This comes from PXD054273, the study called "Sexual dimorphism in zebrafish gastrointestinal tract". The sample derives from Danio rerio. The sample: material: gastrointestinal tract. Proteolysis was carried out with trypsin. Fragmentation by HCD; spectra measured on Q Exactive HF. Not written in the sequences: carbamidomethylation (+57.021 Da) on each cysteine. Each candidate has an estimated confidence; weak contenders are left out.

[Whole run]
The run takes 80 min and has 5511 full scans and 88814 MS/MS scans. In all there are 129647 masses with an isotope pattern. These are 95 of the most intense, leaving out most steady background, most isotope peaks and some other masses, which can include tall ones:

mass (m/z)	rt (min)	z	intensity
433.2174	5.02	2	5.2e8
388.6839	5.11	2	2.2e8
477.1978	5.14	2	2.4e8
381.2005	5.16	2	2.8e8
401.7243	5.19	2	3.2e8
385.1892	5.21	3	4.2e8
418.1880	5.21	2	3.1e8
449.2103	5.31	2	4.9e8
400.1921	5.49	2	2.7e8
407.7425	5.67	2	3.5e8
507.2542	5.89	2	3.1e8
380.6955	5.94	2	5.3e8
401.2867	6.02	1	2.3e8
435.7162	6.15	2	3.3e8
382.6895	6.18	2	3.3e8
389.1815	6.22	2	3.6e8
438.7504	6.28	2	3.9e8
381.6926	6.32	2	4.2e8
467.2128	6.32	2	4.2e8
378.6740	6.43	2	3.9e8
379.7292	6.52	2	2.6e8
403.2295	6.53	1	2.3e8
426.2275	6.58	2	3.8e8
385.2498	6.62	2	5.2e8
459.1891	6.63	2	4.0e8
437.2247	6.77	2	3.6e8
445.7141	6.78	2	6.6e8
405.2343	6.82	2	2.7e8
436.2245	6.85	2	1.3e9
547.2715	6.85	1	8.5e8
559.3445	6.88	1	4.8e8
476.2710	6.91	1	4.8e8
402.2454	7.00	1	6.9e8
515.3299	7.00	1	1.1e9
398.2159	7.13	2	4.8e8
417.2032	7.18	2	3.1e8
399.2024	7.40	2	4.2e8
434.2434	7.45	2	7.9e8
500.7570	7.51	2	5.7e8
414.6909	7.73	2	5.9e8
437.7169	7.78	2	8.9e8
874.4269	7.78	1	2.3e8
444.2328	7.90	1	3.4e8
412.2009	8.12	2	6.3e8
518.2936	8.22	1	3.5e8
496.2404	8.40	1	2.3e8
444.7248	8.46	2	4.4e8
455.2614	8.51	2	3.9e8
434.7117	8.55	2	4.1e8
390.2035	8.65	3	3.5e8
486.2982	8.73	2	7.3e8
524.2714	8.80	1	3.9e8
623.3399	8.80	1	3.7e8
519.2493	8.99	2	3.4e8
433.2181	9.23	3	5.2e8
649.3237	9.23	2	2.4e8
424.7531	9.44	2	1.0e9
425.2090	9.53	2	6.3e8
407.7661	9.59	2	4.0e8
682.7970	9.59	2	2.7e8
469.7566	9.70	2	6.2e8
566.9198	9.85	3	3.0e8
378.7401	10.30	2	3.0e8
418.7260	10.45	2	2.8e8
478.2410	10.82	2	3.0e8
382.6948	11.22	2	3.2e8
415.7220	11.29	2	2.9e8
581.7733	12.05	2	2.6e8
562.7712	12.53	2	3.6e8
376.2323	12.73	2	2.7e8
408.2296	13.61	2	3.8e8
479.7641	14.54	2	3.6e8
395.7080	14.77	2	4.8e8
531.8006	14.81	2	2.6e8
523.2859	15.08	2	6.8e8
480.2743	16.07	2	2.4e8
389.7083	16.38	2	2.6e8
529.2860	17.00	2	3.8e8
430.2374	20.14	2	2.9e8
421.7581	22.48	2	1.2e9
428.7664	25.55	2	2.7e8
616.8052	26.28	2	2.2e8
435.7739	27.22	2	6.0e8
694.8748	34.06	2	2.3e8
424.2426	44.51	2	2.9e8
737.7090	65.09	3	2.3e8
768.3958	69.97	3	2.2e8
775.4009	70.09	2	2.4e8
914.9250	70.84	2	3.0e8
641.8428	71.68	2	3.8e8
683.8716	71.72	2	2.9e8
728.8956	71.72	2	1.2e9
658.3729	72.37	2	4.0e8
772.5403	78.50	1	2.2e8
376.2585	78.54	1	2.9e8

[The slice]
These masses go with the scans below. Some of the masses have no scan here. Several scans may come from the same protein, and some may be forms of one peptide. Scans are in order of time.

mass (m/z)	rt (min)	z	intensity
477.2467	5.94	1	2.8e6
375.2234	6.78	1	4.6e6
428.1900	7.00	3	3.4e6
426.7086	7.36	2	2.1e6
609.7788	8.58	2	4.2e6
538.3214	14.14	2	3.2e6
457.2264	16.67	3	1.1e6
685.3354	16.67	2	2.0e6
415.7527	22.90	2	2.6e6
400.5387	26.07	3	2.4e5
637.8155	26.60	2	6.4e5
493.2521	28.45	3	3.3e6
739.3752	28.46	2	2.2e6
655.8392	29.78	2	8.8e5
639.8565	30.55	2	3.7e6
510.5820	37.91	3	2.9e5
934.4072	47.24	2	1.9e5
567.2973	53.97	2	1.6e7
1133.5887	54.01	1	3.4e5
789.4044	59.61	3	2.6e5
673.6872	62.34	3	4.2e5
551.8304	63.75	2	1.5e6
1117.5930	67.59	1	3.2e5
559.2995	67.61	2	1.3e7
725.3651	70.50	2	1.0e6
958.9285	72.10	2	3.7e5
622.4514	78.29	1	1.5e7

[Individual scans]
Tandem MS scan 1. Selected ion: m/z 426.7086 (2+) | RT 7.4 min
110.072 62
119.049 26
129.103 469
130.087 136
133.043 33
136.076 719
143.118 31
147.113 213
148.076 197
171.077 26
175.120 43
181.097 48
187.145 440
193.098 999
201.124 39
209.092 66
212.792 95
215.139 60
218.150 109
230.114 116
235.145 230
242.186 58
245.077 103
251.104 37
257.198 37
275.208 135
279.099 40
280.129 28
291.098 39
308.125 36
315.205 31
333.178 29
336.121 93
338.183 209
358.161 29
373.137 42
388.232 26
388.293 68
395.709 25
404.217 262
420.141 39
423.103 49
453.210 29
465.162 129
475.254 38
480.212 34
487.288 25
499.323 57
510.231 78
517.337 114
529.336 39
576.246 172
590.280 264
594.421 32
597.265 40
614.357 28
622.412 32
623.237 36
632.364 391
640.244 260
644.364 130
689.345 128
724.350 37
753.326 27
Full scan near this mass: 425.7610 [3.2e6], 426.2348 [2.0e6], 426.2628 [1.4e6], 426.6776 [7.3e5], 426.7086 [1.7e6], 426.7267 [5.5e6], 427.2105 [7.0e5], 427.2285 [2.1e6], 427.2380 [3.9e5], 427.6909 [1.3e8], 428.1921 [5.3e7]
Labelled peaks: y1 +K 147.113 | y2 +A 218.150 | y4 +EQ 475.254 | y5 +D 590.280 | y6 +V 689.345 | y1-H2O 129.103 | y1-NH3 130.087 | y2-NH3 201.124 | a2 235.145 | int DEQ 373.137 | Y immonium 136.076
Assignment: YVDEQAK
Confidence in the match: 98%
Source protein: F-BAR domain only protein 2 (fcho2, Q502I9)

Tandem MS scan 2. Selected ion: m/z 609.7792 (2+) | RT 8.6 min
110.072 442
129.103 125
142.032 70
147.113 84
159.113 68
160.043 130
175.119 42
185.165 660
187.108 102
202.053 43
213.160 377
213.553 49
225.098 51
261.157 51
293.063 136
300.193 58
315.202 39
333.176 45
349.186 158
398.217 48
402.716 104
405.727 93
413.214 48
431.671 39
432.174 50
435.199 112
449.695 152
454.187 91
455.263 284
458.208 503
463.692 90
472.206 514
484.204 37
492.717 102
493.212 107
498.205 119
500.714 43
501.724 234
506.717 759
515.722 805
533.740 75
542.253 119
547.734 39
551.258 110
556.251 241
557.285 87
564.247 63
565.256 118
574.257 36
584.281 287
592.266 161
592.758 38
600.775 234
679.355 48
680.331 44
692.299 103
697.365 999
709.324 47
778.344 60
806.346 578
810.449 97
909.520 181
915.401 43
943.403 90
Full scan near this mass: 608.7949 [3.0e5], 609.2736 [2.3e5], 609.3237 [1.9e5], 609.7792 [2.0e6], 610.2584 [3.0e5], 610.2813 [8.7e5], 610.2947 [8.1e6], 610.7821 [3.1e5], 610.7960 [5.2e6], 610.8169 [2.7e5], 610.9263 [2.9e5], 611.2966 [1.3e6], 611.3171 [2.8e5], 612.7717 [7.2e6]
Labelled peaks: y4 413.214 | b3 +RYD 435.199 | b4 +E 564.247 | b5 +Q 692.299 | b6 +N 806.346 | b7 +H 943.403 | b7²⁺ 472.206 | b8²⁺ +S 515.722 | b9²⁺ +V 565.256 | b7-NH3²⁺ 463.692 | b8-H2O²⁺ 506.717 | b9-H2O²⁺ 556.251 | parent-H2O²⁺ 600.775 | H immonium 110.072
Assignment: RYDEQNHSVA
Confidence in the match: 99%
Source protein: Uncharacterized protein isoform X1 (LOC100330485, A0A8M9PY66)

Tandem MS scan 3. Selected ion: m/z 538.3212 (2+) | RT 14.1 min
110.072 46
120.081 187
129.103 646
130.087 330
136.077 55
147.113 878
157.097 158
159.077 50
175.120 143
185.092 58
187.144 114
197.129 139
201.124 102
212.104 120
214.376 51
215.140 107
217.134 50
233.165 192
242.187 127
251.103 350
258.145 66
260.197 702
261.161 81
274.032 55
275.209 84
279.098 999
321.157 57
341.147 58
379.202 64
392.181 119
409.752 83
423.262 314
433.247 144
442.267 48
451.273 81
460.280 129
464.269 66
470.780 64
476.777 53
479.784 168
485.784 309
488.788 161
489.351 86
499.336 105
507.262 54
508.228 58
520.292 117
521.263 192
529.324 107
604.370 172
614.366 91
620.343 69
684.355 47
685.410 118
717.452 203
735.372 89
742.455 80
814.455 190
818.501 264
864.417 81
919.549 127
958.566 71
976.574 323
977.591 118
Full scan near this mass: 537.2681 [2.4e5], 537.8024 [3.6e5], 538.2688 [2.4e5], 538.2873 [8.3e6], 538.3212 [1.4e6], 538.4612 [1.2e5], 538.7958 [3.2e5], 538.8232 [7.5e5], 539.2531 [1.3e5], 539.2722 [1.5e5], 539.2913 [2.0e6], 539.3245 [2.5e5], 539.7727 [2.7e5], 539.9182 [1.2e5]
Labelled peaks: y1 +K 147.113 | y2 +K 275.209 | y5 +DTL 604.370 | y6 +L 717.452 | y7 +T 818.501 | y7²⁺ 409.752 | y8 +T 919.549 | y8²⁺ 460.280 | y9 +G 976.574 | y9²⁺ 488.788 | b2 +VG 157.097 | b3 +T 258.145 | y1-NH3 130.087 | y8-H2O²⁺ 451.273 | y9-H2O 958.566 | y9-H2O²⁺ 479.784 | a2 129.103
Assignment: VGTTLDTLKK
Confidence in the match: 99%
Source protein: Uncharacterized protein isoform X1 (LOC100330485, A0A8M9PY66)

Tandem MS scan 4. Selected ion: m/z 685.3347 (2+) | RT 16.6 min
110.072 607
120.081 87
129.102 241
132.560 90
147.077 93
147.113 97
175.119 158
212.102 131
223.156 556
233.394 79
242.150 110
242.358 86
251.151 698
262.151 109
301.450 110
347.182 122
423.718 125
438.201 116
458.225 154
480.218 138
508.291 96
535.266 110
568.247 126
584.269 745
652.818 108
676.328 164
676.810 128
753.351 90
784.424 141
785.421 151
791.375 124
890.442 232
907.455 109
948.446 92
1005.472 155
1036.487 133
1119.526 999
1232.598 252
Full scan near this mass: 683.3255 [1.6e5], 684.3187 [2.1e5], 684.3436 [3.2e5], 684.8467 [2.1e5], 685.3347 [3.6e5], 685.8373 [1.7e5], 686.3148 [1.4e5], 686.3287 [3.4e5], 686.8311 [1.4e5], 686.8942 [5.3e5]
Labelled peaks: y1 +R 175.119 | y2 +S 262.151 | y4 +CL 535.266 | y6 +QQ 791.375 | y7 +V 890.442 | y8 +D 1005.472 | y9 +N 1119.526 | y10 +L 1232.598 | b2 +HL 251.151 | b4 +ND 480.218 | b3-H2O 347.182 | a2 223.156 | parent-H2O²⁺ 676.328 | parent-NH3²⁺ 676.810 | H immonium 110.072
Assignment: HLNDVQQCLSR
Confidence in the match: 99%
Source protein: Uncharacterized protein isoform X1 (LOC100330485, A0A8M9PY66)

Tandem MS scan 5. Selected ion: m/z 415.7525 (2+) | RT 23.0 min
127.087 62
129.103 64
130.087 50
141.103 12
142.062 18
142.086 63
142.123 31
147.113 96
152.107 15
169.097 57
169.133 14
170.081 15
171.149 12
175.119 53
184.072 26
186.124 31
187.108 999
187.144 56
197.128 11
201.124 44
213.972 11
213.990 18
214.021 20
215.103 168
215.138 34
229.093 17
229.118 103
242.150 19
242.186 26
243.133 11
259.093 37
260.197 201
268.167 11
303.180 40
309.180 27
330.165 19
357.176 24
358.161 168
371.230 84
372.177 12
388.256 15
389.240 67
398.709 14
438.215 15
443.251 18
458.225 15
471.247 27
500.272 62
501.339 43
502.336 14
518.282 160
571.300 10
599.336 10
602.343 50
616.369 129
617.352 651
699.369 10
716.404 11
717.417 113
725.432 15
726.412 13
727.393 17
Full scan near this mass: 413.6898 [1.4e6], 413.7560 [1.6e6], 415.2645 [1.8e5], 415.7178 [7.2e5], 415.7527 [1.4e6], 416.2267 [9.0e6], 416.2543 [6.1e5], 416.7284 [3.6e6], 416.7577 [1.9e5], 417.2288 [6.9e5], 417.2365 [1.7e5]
Labelled peaks: y1 +K 147.113 | y2 +L 260.197 | y3 +Q 388.256 | y4 +L 501.339 | y5 +D 616.369 | y6 +T 717.417 | b2 +LT 215.138 | b3 +D 330.165 | b4 +L 443.251 | b5 +Q 571.300 | y1-H2O 129.103 | y1-NH3 130.087 | y2-H2O 242.186 | y3-NH3 371.230 | y5-NH3 599.336 | b2-H2O 197.128 | a2 187.144 | int DLQ 357.176 | int TDLQ 458.225
Assignment: LTDLQLK
Confidence in the match: 99%
Source protein: Uncharacterized protein isoform X1 (LOC100330485, A0A8M9PY66)

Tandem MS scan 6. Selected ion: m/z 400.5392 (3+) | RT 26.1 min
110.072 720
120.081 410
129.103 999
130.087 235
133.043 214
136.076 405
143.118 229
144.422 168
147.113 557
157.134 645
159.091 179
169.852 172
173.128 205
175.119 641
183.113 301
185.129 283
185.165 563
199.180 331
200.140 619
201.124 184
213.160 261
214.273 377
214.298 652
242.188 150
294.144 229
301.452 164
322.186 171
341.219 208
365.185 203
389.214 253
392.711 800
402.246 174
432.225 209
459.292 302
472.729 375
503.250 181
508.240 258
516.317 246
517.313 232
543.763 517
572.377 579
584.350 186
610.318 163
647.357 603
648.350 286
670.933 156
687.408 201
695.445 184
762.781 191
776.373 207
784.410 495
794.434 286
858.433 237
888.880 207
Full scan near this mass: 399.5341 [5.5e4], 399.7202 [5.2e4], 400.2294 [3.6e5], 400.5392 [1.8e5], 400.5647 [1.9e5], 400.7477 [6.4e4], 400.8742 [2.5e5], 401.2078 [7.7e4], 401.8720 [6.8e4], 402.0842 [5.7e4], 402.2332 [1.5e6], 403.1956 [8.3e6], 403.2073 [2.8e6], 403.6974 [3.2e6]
Labelled peaks: y1 +R 175.119 | y4 +ELV 516.317 | y5 +M 647.357 | y6 +H 784.410 | y6²⁺ 392.711 | y7²⁺ +C 472.729 | y8²⁺ +A 508.240 | y9²⁺ +A 543.763 | b2 +LA 185.129 | a2 157.134 | H immonium 110.072 | C(cam) immonium 133.043
Assignment: LAACHMELVR
Confidence in the match: 99%
Source protein: F-BAR domain only protein 2 (fcho2, Q502I9)

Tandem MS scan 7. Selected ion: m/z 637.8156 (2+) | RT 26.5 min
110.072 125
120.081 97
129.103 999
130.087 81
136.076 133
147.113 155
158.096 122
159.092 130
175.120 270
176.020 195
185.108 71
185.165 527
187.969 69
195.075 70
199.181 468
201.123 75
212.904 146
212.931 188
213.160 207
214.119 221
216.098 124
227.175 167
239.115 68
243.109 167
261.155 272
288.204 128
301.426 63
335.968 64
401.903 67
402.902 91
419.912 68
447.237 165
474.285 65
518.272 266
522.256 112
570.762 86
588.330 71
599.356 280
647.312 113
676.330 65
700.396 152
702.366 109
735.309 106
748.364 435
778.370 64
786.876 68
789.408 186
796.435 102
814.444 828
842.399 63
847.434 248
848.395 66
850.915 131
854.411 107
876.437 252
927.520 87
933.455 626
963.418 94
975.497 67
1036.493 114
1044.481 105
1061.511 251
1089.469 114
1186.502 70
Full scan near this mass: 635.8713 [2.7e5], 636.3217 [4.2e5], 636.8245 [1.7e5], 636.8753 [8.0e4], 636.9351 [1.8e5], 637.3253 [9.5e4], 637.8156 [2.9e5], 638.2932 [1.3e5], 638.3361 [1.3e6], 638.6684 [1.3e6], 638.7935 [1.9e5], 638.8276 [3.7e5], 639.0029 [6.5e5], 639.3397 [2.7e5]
Labelled peaks: y1 +R 175.120 | y2 +L 288.204 | y3 +W 474.285 | y4 +N 588.330 | y5 +N 702.366 | y6 +S 789.408 | y7 +S 876.437 | y8 +G 933.455 | y9 +Q 1061.511 | b2 +VN 214.119 | y9-NH3 1044.481 | y9-H2O²⁺ 522.256 | W immonium 159.092
Assignment: VNQGSSNNWLR
Confidence in the match: 99%
Source protein: Cartilage acidic protein 1a isoform X1 (crtac1a, A0A8M9Q5Y3)

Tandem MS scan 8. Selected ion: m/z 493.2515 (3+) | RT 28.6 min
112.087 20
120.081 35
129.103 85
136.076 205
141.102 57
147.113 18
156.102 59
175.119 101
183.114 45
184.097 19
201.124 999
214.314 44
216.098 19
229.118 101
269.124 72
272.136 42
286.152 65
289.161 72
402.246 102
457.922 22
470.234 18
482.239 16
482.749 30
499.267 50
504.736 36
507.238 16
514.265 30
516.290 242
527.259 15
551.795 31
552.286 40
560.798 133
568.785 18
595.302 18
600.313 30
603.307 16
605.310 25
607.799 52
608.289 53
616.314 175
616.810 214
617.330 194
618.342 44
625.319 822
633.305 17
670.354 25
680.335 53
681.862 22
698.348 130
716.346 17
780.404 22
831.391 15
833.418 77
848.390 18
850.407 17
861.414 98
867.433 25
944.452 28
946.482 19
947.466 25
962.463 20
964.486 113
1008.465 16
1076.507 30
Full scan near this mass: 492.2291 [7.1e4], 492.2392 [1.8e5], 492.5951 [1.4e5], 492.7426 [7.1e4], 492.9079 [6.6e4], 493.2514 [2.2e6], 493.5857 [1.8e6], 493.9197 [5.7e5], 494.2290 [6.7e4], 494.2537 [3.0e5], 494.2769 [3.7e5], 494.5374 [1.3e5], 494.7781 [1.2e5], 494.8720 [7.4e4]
Labelled peaks: y1 +R 175.119 | y2 +N 289.161 | y3 +L 402.246 | y4 +N 516.290 | y5 +T 617.330 | y6 +Y 780.404 | y7 +S 867.433 | y8 +P 964.486 | y8²⁺ 482.749 | y9²⁺ +R 560.798 | y10²⁺ +E 625.319 | y11²⁺ +I 681.862 | b2 +DI 229.118 | b4 +ER 514.265 | b6 +PS 698.348 | b7 +Y 861.414 | b8 +T 962.463 | b9 +N 1076.507 | b10²⁺ +L 595.302 | y2-NH3 272.136 | y4-NH3 499.267 | y5-NH3 600.313 | y7-NH3 850.407 | y8-H2O 946.482 | y8-NH3 947.466 | y9-H2O²⁺ 551.795 | y9-NH3²⁺ 552.286 | y10-H2O²⁺ 616.314 | y10-NH3²⁺ 616.810 | b6-H2O 680.335 | b8-H2O 944.452 | a2 201.124 | a6 670.354 | a7 833.418 | int TN 216.098 | int ER 286.152 | int ERPS 470.234 | R-NH3 immonium 112.087 | Y immonium 136.076
Assignment: DIERPSYTNLNR
Confidence in the match: 99%
Source protein: Tubulin alpha chain (tuba8l2, Q6PC95)

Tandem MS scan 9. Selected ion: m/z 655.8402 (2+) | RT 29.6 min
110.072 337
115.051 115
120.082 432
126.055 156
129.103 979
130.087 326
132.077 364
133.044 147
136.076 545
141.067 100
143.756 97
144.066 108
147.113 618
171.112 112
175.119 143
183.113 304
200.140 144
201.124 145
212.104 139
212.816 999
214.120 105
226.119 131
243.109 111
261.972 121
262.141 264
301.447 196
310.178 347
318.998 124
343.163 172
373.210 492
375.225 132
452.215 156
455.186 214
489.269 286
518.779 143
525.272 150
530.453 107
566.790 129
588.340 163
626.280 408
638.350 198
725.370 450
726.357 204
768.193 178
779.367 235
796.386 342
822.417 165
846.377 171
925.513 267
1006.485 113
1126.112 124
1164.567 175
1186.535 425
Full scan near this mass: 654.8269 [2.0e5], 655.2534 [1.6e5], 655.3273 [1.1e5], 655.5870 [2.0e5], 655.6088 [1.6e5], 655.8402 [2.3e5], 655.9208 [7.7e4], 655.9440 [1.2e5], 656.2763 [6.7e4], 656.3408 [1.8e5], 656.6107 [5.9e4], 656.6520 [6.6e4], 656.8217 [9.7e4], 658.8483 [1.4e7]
Labelled peaks: y1 +K 147.113 | y2 +D 262.141 | y3 +I 375.225 | y4 +N 489.269 | y5 +V 588.340 | y8 +SLH 925.513 | b1 +(ac)-T 144.066 | b7 822.417 | b9²⁺ +NI 525.272 | b10 +D 1164.567 | y1-H2O 129.103 | y1-NH3 130.087 | y9-NH3²⁺ 518.779 | b4-H2O 455.186 | int NID 343.163 | H immonium 110.072
Assignment: (ac)-TNQSLHVNIDK
Confidence in the match: 99%
Source protein: 3-hydroxyanthranilate 3,4-dioxygenase (haao, Q5U3F8)

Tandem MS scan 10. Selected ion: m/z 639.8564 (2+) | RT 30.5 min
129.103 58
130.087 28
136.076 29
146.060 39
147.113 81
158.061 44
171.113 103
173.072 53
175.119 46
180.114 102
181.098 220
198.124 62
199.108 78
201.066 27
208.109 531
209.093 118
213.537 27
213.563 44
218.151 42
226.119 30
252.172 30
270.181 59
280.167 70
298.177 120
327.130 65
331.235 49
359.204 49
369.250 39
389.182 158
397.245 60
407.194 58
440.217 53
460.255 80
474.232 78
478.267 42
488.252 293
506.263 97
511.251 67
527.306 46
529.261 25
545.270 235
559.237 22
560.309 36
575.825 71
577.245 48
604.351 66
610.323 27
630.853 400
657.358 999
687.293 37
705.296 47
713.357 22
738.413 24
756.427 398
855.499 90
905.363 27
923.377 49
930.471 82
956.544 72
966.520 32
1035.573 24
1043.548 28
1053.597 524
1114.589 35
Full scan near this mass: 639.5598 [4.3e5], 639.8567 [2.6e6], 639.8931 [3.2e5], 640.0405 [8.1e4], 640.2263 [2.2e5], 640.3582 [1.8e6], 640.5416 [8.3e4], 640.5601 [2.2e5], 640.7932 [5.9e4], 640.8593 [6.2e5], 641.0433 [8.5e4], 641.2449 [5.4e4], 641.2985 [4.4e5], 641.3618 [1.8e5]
Labelled peaks: y1 +K 147.113 | y2 +A 218.151 | y3 +L 331.235 | y6 +GGD 560.309 | y7 +P 657.358 | y8 +V 756.427 | y9 +V 855.499 | y10 +T 956.544 | y11 +P 1053.597 | y11²⁺ 527.306 | y12²⁺ +P 575.825 | b2 +QP 226.119 | y1-H2O 129.103 | y1-NH3 130.087 | y8-H2O 738.413 | b2-H2O 208.109 | b2-NH3 209.093 | b4-NH3 407.194 | b5-NH3 506.263 | b6-H2O 604.351 | b10-H2O 930.471 | b11-H2O 1043.548 | b12-H2O 1114.589 | a2 198.124 | parent-H2O²⁺ 630.853 | int PT-CO 171.113 | int PT-H2O 181.098 | int PT 199.108 | int PTV-H2O 280.167 | int PTV 298.177 | int PGGD 327.130 | int PTVV 397.245 | int PGGDL 440.217 | int PGGDLA 511.251
Assignment: QPPTVVPGGDLAK
Confidence in the match: 99%
Source protein: Tubulin alpha chain (tuba8l2, Q6PC95)

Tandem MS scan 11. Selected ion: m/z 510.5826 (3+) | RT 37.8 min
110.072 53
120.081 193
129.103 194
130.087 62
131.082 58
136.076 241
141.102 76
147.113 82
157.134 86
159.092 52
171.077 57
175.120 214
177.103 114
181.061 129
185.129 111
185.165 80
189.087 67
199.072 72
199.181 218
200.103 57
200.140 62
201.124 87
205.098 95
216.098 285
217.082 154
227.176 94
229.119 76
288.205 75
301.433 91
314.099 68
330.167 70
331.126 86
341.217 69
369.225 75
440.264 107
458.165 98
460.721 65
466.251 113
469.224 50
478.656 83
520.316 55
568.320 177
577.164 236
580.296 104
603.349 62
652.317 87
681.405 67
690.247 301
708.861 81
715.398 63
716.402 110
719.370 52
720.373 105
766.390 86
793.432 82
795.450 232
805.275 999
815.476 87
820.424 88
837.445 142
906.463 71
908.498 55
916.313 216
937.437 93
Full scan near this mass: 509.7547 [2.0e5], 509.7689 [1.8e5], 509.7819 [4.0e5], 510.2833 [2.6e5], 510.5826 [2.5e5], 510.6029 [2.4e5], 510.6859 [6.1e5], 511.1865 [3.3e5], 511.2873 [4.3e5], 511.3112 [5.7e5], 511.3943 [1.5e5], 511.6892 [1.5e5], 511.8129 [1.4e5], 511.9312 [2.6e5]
Labelled peaks: y1 +R 175.120 | y4 +GPH 466.251 | y5 +N 580.296 | y8 +GNW 937.437 | y8²⁺ 469.224 | b2 +TD 217.082 | b3 +I 330.167 | b2-H2O 199.072 | a2 189.087 | H immonium 110.072 | Y immonium 136.076 | W immonium 159.092
Assignment: TDIVYGNWNGPHR isolated at M+1
Confidence in the match: 90%
Source protein: Cartilage acidic protein 1a isoform X1 (crtac1a, A0A8M9Q5Y3)

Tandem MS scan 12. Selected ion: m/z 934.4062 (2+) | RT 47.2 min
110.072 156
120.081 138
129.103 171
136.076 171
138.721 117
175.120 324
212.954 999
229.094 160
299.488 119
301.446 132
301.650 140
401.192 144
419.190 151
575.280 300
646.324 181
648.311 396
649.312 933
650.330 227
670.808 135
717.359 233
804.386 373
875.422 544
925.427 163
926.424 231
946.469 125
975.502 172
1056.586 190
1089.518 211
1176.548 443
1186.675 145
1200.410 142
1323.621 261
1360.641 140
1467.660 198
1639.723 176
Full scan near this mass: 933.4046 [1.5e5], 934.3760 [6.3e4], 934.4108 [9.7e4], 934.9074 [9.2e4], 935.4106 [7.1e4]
Labelled peaks: y1 +R 175.120 | y3 +ED 419.190 | y5 +GV 575.280 | y7 +AA 717.359 | y8 +S 804.386 | y9 +A 875.422 | y11 +DV 1089.518 | y12 +S 1176.548 | y13 +F 1323.621 | y17 1639.723 | b2 +NN 229.094 | F immonium 120.081
Assignment: NNGDGSFSDVASAAGVEDR
Confidence in the match: 99%
Source protein: Cartilage acidic protein 1a isoform X1 (crtac1a, A0A8M9Q5Y3)

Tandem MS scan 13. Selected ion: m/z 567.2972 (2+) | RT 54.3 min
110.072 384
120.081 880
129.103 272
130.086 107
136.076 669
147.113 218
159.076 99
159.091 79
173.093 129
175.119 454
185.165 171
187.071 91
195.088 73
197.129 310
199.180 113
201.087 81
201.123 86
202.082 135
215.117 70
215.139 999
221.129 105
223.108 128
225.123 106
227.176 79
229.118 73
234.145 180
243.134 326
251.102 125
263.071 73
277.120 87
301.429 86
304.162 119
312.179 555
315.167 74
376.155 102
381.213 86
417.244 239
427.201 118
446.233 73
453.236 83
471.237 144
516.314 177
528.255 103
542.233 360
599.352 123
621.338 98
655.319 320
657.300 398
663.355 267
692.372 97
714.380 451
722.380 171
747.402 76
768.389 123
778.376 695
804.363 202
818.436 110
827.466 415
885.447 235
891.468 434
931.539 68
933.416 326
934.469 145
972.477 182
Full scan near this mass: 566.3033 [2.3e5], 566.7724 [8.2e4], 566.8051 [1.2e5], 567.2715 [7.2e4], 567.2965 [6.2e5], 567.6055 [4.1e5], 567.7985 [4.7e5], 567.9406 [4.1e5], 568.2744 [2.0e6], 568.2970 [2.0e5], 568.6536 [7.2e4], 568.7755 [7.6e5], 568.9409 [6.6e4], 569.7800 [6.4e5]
Labelled peaks: y1 +R 175.119 | y2 +E 304.162 | y3 +L 417.244 | y4 +V 516.314 | y5 +M(ox) 663.355 | y6 +D 778.376 | y7 +I 891.468 | y7²⁺ 446.233 | b2 +EI 243.134 | y5-CH4SO 599.352 | y6-CH4SO 714.380 | y7-CH4SO 827.466 | b2-H2O 225.123 | b4-H2O 453.236 | a2 215.139 | int IDM(ox) 376.155
Assignment: EIIDM(ox)VLER
Confidence in the match: 99%
Source protein: a variant or close relative of Tubulin alpha chain (tuba8l2, Q6PC95)

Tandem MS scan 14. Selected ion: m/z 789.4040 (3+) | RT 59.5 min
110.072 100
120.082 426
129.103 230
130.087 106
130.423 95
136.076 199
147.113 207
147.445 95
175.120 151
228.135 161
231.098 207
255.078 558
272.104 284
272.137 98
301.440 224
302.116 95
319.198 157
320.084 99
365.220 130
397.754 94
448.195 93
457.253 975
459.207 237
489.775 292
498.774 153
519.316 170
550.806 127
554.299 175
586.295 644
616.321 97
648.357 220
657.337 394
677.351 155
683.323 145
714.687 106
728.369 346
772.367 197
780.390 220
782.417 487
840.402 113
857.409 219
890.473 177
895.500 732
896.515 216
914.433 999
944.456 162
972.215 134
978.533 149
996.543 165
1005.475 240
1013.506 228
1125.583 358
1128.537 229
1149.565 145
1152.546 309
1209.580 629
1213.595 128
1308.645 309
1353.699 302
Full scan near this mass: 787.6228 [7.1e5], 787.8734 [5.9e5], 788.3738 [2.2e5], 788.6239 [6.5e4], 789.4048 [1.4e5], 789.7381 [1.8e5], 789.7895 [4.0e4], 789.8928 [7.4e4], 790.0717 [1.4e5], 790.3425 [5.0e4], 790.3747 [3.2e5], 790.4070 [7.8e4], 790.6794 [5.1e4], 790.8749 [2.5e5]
Labelled peaks: y1 +R 175.120 | y4 +PQG 457.253 | y6 +AE 657.337 | y7 +A 728.369 | y8 +E 857.409 | y9 +G 914.433 | y10 +V 1013.506 | y11 +D 1128.537 | b5 586.295 | b7 +PV 782.417 | b8 +I 895.500 | b9 +T 996.543 | b9²⁺ 498.774 | b10 +E 1125.583 | b12 +LD 1353.699 | b12²⁺ 677.351 | b9-H2O 978.533 | b9-H2O²⁺ 489.775 | b10-H2O²⁺ 554.299 | int LN 228.135 | int TE 231.098 | int TELD 459.207
Assignment: RLNSDPVITELDVGEAAEPQGR
Confidence in the match: 99%
Source protein: Cartilage acidic protein 1a isoform X1 (crtac1a, A0A8M9Q5Y3)

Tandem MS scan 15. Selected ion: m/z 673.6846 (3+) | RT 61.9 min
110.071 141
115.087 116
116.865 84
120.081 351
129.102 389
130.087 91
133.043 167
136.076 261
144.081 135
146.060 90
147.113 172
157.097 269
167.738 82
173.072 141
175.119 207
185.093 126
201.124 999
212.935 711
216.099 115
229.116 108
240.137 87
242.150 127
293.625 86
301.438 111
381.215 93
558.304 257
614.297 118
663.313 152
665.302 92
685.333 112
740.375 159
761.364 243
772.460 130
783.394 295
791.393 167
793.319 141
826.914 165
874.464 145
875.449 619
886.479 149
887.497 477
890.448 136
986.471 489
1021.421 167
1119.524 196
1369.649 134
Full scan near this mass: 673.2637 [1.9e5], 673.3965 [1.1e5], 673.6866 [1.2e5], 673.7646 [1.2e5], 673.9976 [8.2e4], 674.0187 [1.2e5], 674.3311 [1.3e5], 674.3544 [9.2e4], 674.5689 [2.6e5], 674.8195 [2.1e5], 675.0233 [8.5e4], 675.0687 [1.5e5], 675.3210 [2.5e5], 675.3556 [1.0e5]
Compared with scan 4, this peptide measures about 649.38 Da heavier. Recurring here: that scan's y1, y6, y7 and y9.
Labelled peaks: y1 +R 175.119 | y5 663.313 | y6 +Q 791.393 | y7 +V 890.448 | y9 +ND 1119.524 | y11 +HL 1369.649 | y11²⁺ 685.333 | y13²⁺ +PV 783.394 | y14²⁺ +S 826.914 | y15²⁺ +P 875.449 | b2 +GV 157.097 | a2 129.102 | int PSPV 381.215 | H immonium 110.071 | C(cam) immonium 133.043
Assignment: GVIPSPVHLNDVQQCLSR
Confidence in the match: 99%
Source protein: Uncharacterized protein isoform X1 (LOC100330485, A0A8M9PY66)

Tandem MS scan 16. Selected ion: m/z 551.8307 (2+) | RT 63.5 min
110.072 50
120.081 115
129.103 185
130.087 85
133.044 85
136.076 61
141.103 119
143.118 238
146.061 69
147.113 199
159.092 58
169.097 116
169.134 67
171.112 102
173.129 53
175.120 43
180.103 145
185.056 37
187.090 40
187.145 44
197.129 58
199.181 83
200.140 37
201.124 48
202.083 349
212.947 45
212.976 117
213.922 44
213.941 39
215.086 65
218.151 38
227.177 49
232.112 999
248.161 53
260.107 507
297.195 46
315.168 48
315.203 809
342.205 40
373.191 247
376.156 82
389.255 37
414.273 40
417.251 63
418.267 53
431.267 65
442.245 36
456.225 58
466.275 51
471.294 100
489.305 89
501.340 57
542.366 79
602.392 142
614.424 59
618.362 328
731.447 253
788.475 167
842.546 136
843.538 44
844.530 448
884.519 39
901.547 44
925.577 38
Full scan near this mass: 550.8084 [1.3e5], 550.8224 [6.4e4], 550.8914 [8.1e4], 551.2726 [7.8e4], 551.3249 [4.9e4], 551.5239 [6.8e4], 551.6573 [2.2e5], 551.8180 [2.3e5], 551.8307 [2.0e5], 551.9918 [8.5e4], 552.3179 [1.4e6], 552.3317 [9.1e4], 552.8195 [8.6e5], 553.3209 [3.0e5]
Labelled peaks: y1 +K 147.113 | y4 +IQL 501.340 | y5 +L 614.424 | b3 +IM(ox)D 376.156 | y1-H2O 129.103 | y1-NH3 130.087 | y8-CH4SO 925.577 | b2-CH4SO 197.129
Assignment: IM(ox)DILIQLK
Confidence in the match: 85%
Source protein: Uncharacterized protein isoform X1 (LOC100330485, A0A8M9PY66)

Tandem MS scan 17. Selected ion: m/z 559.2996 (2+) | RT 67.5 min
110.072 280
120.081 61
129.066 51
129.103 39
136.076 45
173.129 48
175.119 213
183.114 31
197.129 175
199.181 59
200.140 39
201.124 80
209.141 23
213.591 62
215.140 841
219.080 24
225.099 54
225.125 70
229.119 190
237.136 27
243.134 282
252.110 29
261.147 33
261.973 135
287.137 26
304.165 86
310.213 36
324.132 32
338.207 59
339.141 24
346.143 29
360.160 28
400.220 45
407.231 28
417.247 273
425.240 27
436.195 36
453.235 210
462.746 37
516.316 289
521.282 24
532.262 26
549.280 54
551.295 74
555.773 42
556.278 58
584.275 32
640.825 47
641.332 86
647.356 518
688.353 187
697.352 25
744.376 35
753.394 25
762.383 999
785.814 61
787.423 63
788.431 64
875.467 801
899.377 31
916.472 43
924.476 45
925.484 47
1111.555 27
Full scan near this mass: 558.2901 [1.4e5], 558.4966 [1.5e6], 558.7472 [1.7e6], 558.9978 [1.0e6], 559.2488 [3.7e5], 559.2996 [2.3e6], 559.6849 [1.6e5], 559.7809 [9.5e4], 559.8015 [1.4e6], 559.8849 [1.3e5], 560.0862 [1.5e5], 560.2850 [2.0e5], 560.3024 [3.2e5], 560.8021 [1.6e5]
Relative to scan 13, the neutral mass is about 16.00 Da lighter. Shared peaks include that scan's b2, y1, y2, y3 and y4. Shifted by that mass: that scan's y5 to 647.356, y6 to 762.383, y7 to 875.467.
Labelled peaks: y1 +R 175.119 | y2 +E 304.165 | y3 +L 417.247 | y4 +V 516.316 | y5 +M 647.356 | y6 +D 762.383 | y7 +I 875.467 | b2 +EI 243.134 | y2-NH3 287.137 | y3-NH3 400.220 | y6-H2O 744.376 | b2-H2O 225.125 | b3-H2O 338.207 | b4-H2O 453.235 | b5-H2O 584.275 | a2 215.140 | int ID-CO 201.124 | int ID 229.119 | int DMV 346.143 | int IDM 360.160
Assignment: EIIDMVLER
Confidence in the match: 99%
Source protein: a variant or close relative of Tubulin alpha chain (tuba8l2, Q6PC95)

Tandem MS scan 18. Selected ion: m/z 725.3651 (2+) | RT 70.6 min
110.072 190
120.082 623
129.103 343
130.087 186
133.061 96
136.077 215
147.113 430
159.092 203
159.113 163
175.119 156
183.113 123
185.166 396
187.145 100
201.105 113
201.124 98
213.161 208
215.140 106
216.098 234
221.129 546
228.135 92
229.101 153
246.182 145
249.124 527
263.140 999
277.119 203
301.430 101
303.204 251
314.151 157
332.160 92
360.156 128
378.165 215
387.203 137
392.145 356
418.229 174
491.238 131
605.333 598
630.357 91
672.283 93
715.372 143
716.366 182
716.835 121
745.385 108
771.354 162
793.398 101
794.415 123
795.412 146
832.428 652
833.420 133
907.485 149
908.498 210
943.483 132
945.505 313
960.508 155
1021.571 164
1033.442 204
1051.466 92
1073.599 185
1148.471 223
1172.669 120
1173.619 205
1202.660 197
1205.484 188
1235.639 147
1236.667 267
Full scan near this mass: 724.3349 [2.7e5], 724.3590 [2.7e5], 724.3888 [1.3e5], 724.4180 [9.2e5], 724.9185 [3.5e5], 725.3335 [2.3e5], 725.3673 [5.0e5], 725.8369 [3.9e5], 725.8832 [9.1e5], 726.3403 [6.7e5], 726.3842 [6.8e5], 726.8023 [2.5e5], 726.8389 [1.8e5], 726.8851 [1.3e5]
Labelled peaks: y1 +R 175.119 | y5 630.357 | y6 +D 745.385 | y8 +LS 945.505 | y10 +DL 1173.619 | b2 +FE 277.119 | b3 +D 392.145 | a2 249.124 | parent-H2O²⁺ 716.366 | F immonium 120.082
Assignment: FEDLLSDDINIR
Confidence in the match: 99%
Source protein: Cartilage acidic protein 1a isoform X1 (crtac1a, A0A8M9Q5Y3)

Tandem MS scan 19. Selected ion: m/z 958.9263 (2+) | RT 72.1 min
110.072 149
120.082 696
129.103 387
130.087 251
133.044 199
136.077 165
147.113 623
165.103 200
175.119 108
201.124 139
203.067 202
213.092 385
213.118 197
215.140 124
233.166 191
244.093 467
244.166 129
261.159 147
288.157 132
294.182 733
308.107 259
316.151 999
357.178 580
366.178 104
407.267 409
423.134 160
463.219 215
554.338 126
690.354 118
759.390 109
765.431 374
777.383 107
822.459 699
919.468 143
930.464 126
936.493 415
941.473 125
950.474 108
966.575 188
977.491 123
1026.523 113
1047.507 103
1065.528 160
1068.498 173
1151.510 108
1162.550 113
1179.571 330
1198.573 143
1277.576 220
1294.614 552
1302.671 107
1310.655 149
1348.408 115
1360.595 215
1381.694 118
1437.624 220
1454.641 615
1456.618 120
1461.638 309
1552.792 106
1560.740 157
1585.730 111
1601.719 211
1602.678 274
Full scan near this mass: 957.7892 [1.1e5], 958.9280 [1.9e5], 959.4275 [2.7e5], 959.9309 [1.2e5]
Labelled peaks: y1 +K 147.113 | y2 +F 294.182 | y3 +L 407.267 | y4 +F 554.338 | y6 +PN 765.431 | y7 +G 822.459 | y8 +N 936.493 | y9 +E 1065.528 | y10 +N 1179.571 | y11 +D 1294.614 | y12 +C 1454.641 | y13 +F 1601.719 | b2 +SD 203.067 | b3 +I 316.151 | b4 +F 463.219 | y1-H2O 129.103 | y1-NH3 130.087 | y8-NH3 919.468 | y10-NH3 1162.550 | y11-NH3 1277.576 | y12-NH3 1437.624 | a3 288.157 | int IF-CO 233.166 | int NE 244.093 | int IF 261.159 | int FC 308.107 | int FCD 423.134 | F immonium 120.082 | C(cam) immonium 133.044
Assignment: SDIFCDNENGPNFLFK
Confidence in the match: 99%
Source protein: Cartilage acidic protein 1a isoform X1 (crtac1a, A0A8M9Q5Y3)

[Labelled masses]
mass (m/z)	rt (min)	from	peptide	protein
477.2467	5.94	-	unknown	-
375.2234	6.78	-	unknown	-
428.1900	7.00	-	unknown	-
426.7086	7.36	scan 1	YVDEQAK	fcho2
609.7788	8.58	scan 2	RYDEQNHSVA	Uncharacterized protein isoform X1 (A0A8M9PY66)
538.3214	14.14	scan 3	VGTTLDTLKK	Uncharacterized protein isoform X1 (A0A8M9PY66)
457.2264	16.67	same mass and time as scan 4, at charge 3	HLNDVQQCLSR	Uncharacterized protein isoform X1 (A0A8M9PY66)
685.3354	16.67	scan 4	HLNDVQQCLSR	Uncharacterized protein isoform X1 (A0A8M9PY66)
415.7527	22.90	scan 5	LTDLQLK	Uncharacterized protein isoform X1 (A0A8M9PY66)
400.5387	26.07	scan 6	LAACHMELVR	fcho2
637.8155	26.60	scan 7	VNQGSSNNWLR	crtac1a
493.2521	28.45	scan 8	DIERPSYTNLNR	tuba8l2
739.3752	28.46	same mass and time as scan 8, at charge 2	DIERPSYTNLNR	tuba8l2
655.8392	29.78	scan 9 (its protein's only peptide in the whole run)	(ac)-TNQSLHVNIDK	haao (rests on one peptide)
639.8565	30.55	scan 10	QPPTVVPGGDLAK	tuba8l2
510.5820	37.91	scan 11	TDIVYGNWNGPHR isolated at M+1	crtac1a
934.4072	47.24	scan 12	NNGDGSFSDVASAAGVEDR	crtac1a
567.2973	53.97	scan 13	EIIDM(ox)VLER	a variant or close relative of tuba8l2
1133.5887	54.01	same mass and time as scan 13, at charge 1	EIIDM(ox)VLER	a variant or close relative of tuba8l2
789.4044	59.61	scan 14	RLNSDPVITELDVGEAAEPQGR	crtac1a
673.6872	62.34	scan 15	GVIPSPVHLNDVQQCLSR	Uncharacterized protein isoform X1 (A0A8M9PY66)
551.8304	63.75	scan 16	IM(ox)DILIQLK	Uncharacterized protein isoform X1 (A0A8M9PY66)
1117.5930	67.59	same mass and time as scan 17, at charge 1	EIIDMVLER	a variant or close relative of tuba8l2
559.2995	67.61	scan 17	EIIDMVLER	a variant or close relative of tuba8l2
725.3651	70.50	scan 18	FEDLLSDDINIR	crtac1a
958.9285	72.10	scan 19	SDIFCDNENGPNFLFK	crtac1a
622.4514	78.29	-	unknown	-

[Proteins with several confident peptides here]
- Scans 1 and 6: 2 peptides of F-BAR domain only protein 2 (fcho2, Q502I9). These scans cover residues 83-92 and 104-110 of its 848 residues.
- Scans 2, 3, 4, 5, 15 and 16: 6 peptides of Uncharacterized protein isoform X1 (LOC100330485, A0A8M9PY66). These scans cover residues 144-153, 278-284, 293-319 and 325-334 of its 427 residues.
- Scans 7, 11, 12, 14, 18 and 19: 6 peptides of Cartilage acidic protein 1a isoform X1 (crtac1a, A0A8M9Q5Y3). These scans cover residues 145-156, 242-276, 294-306, 367-388 and 422-432 of its 591 residues.
- Scans 8, 10, 13 and 17: 3 peptides of Tubulin alpha chain (tuba8l2, Q6PC95) or of its close relatives.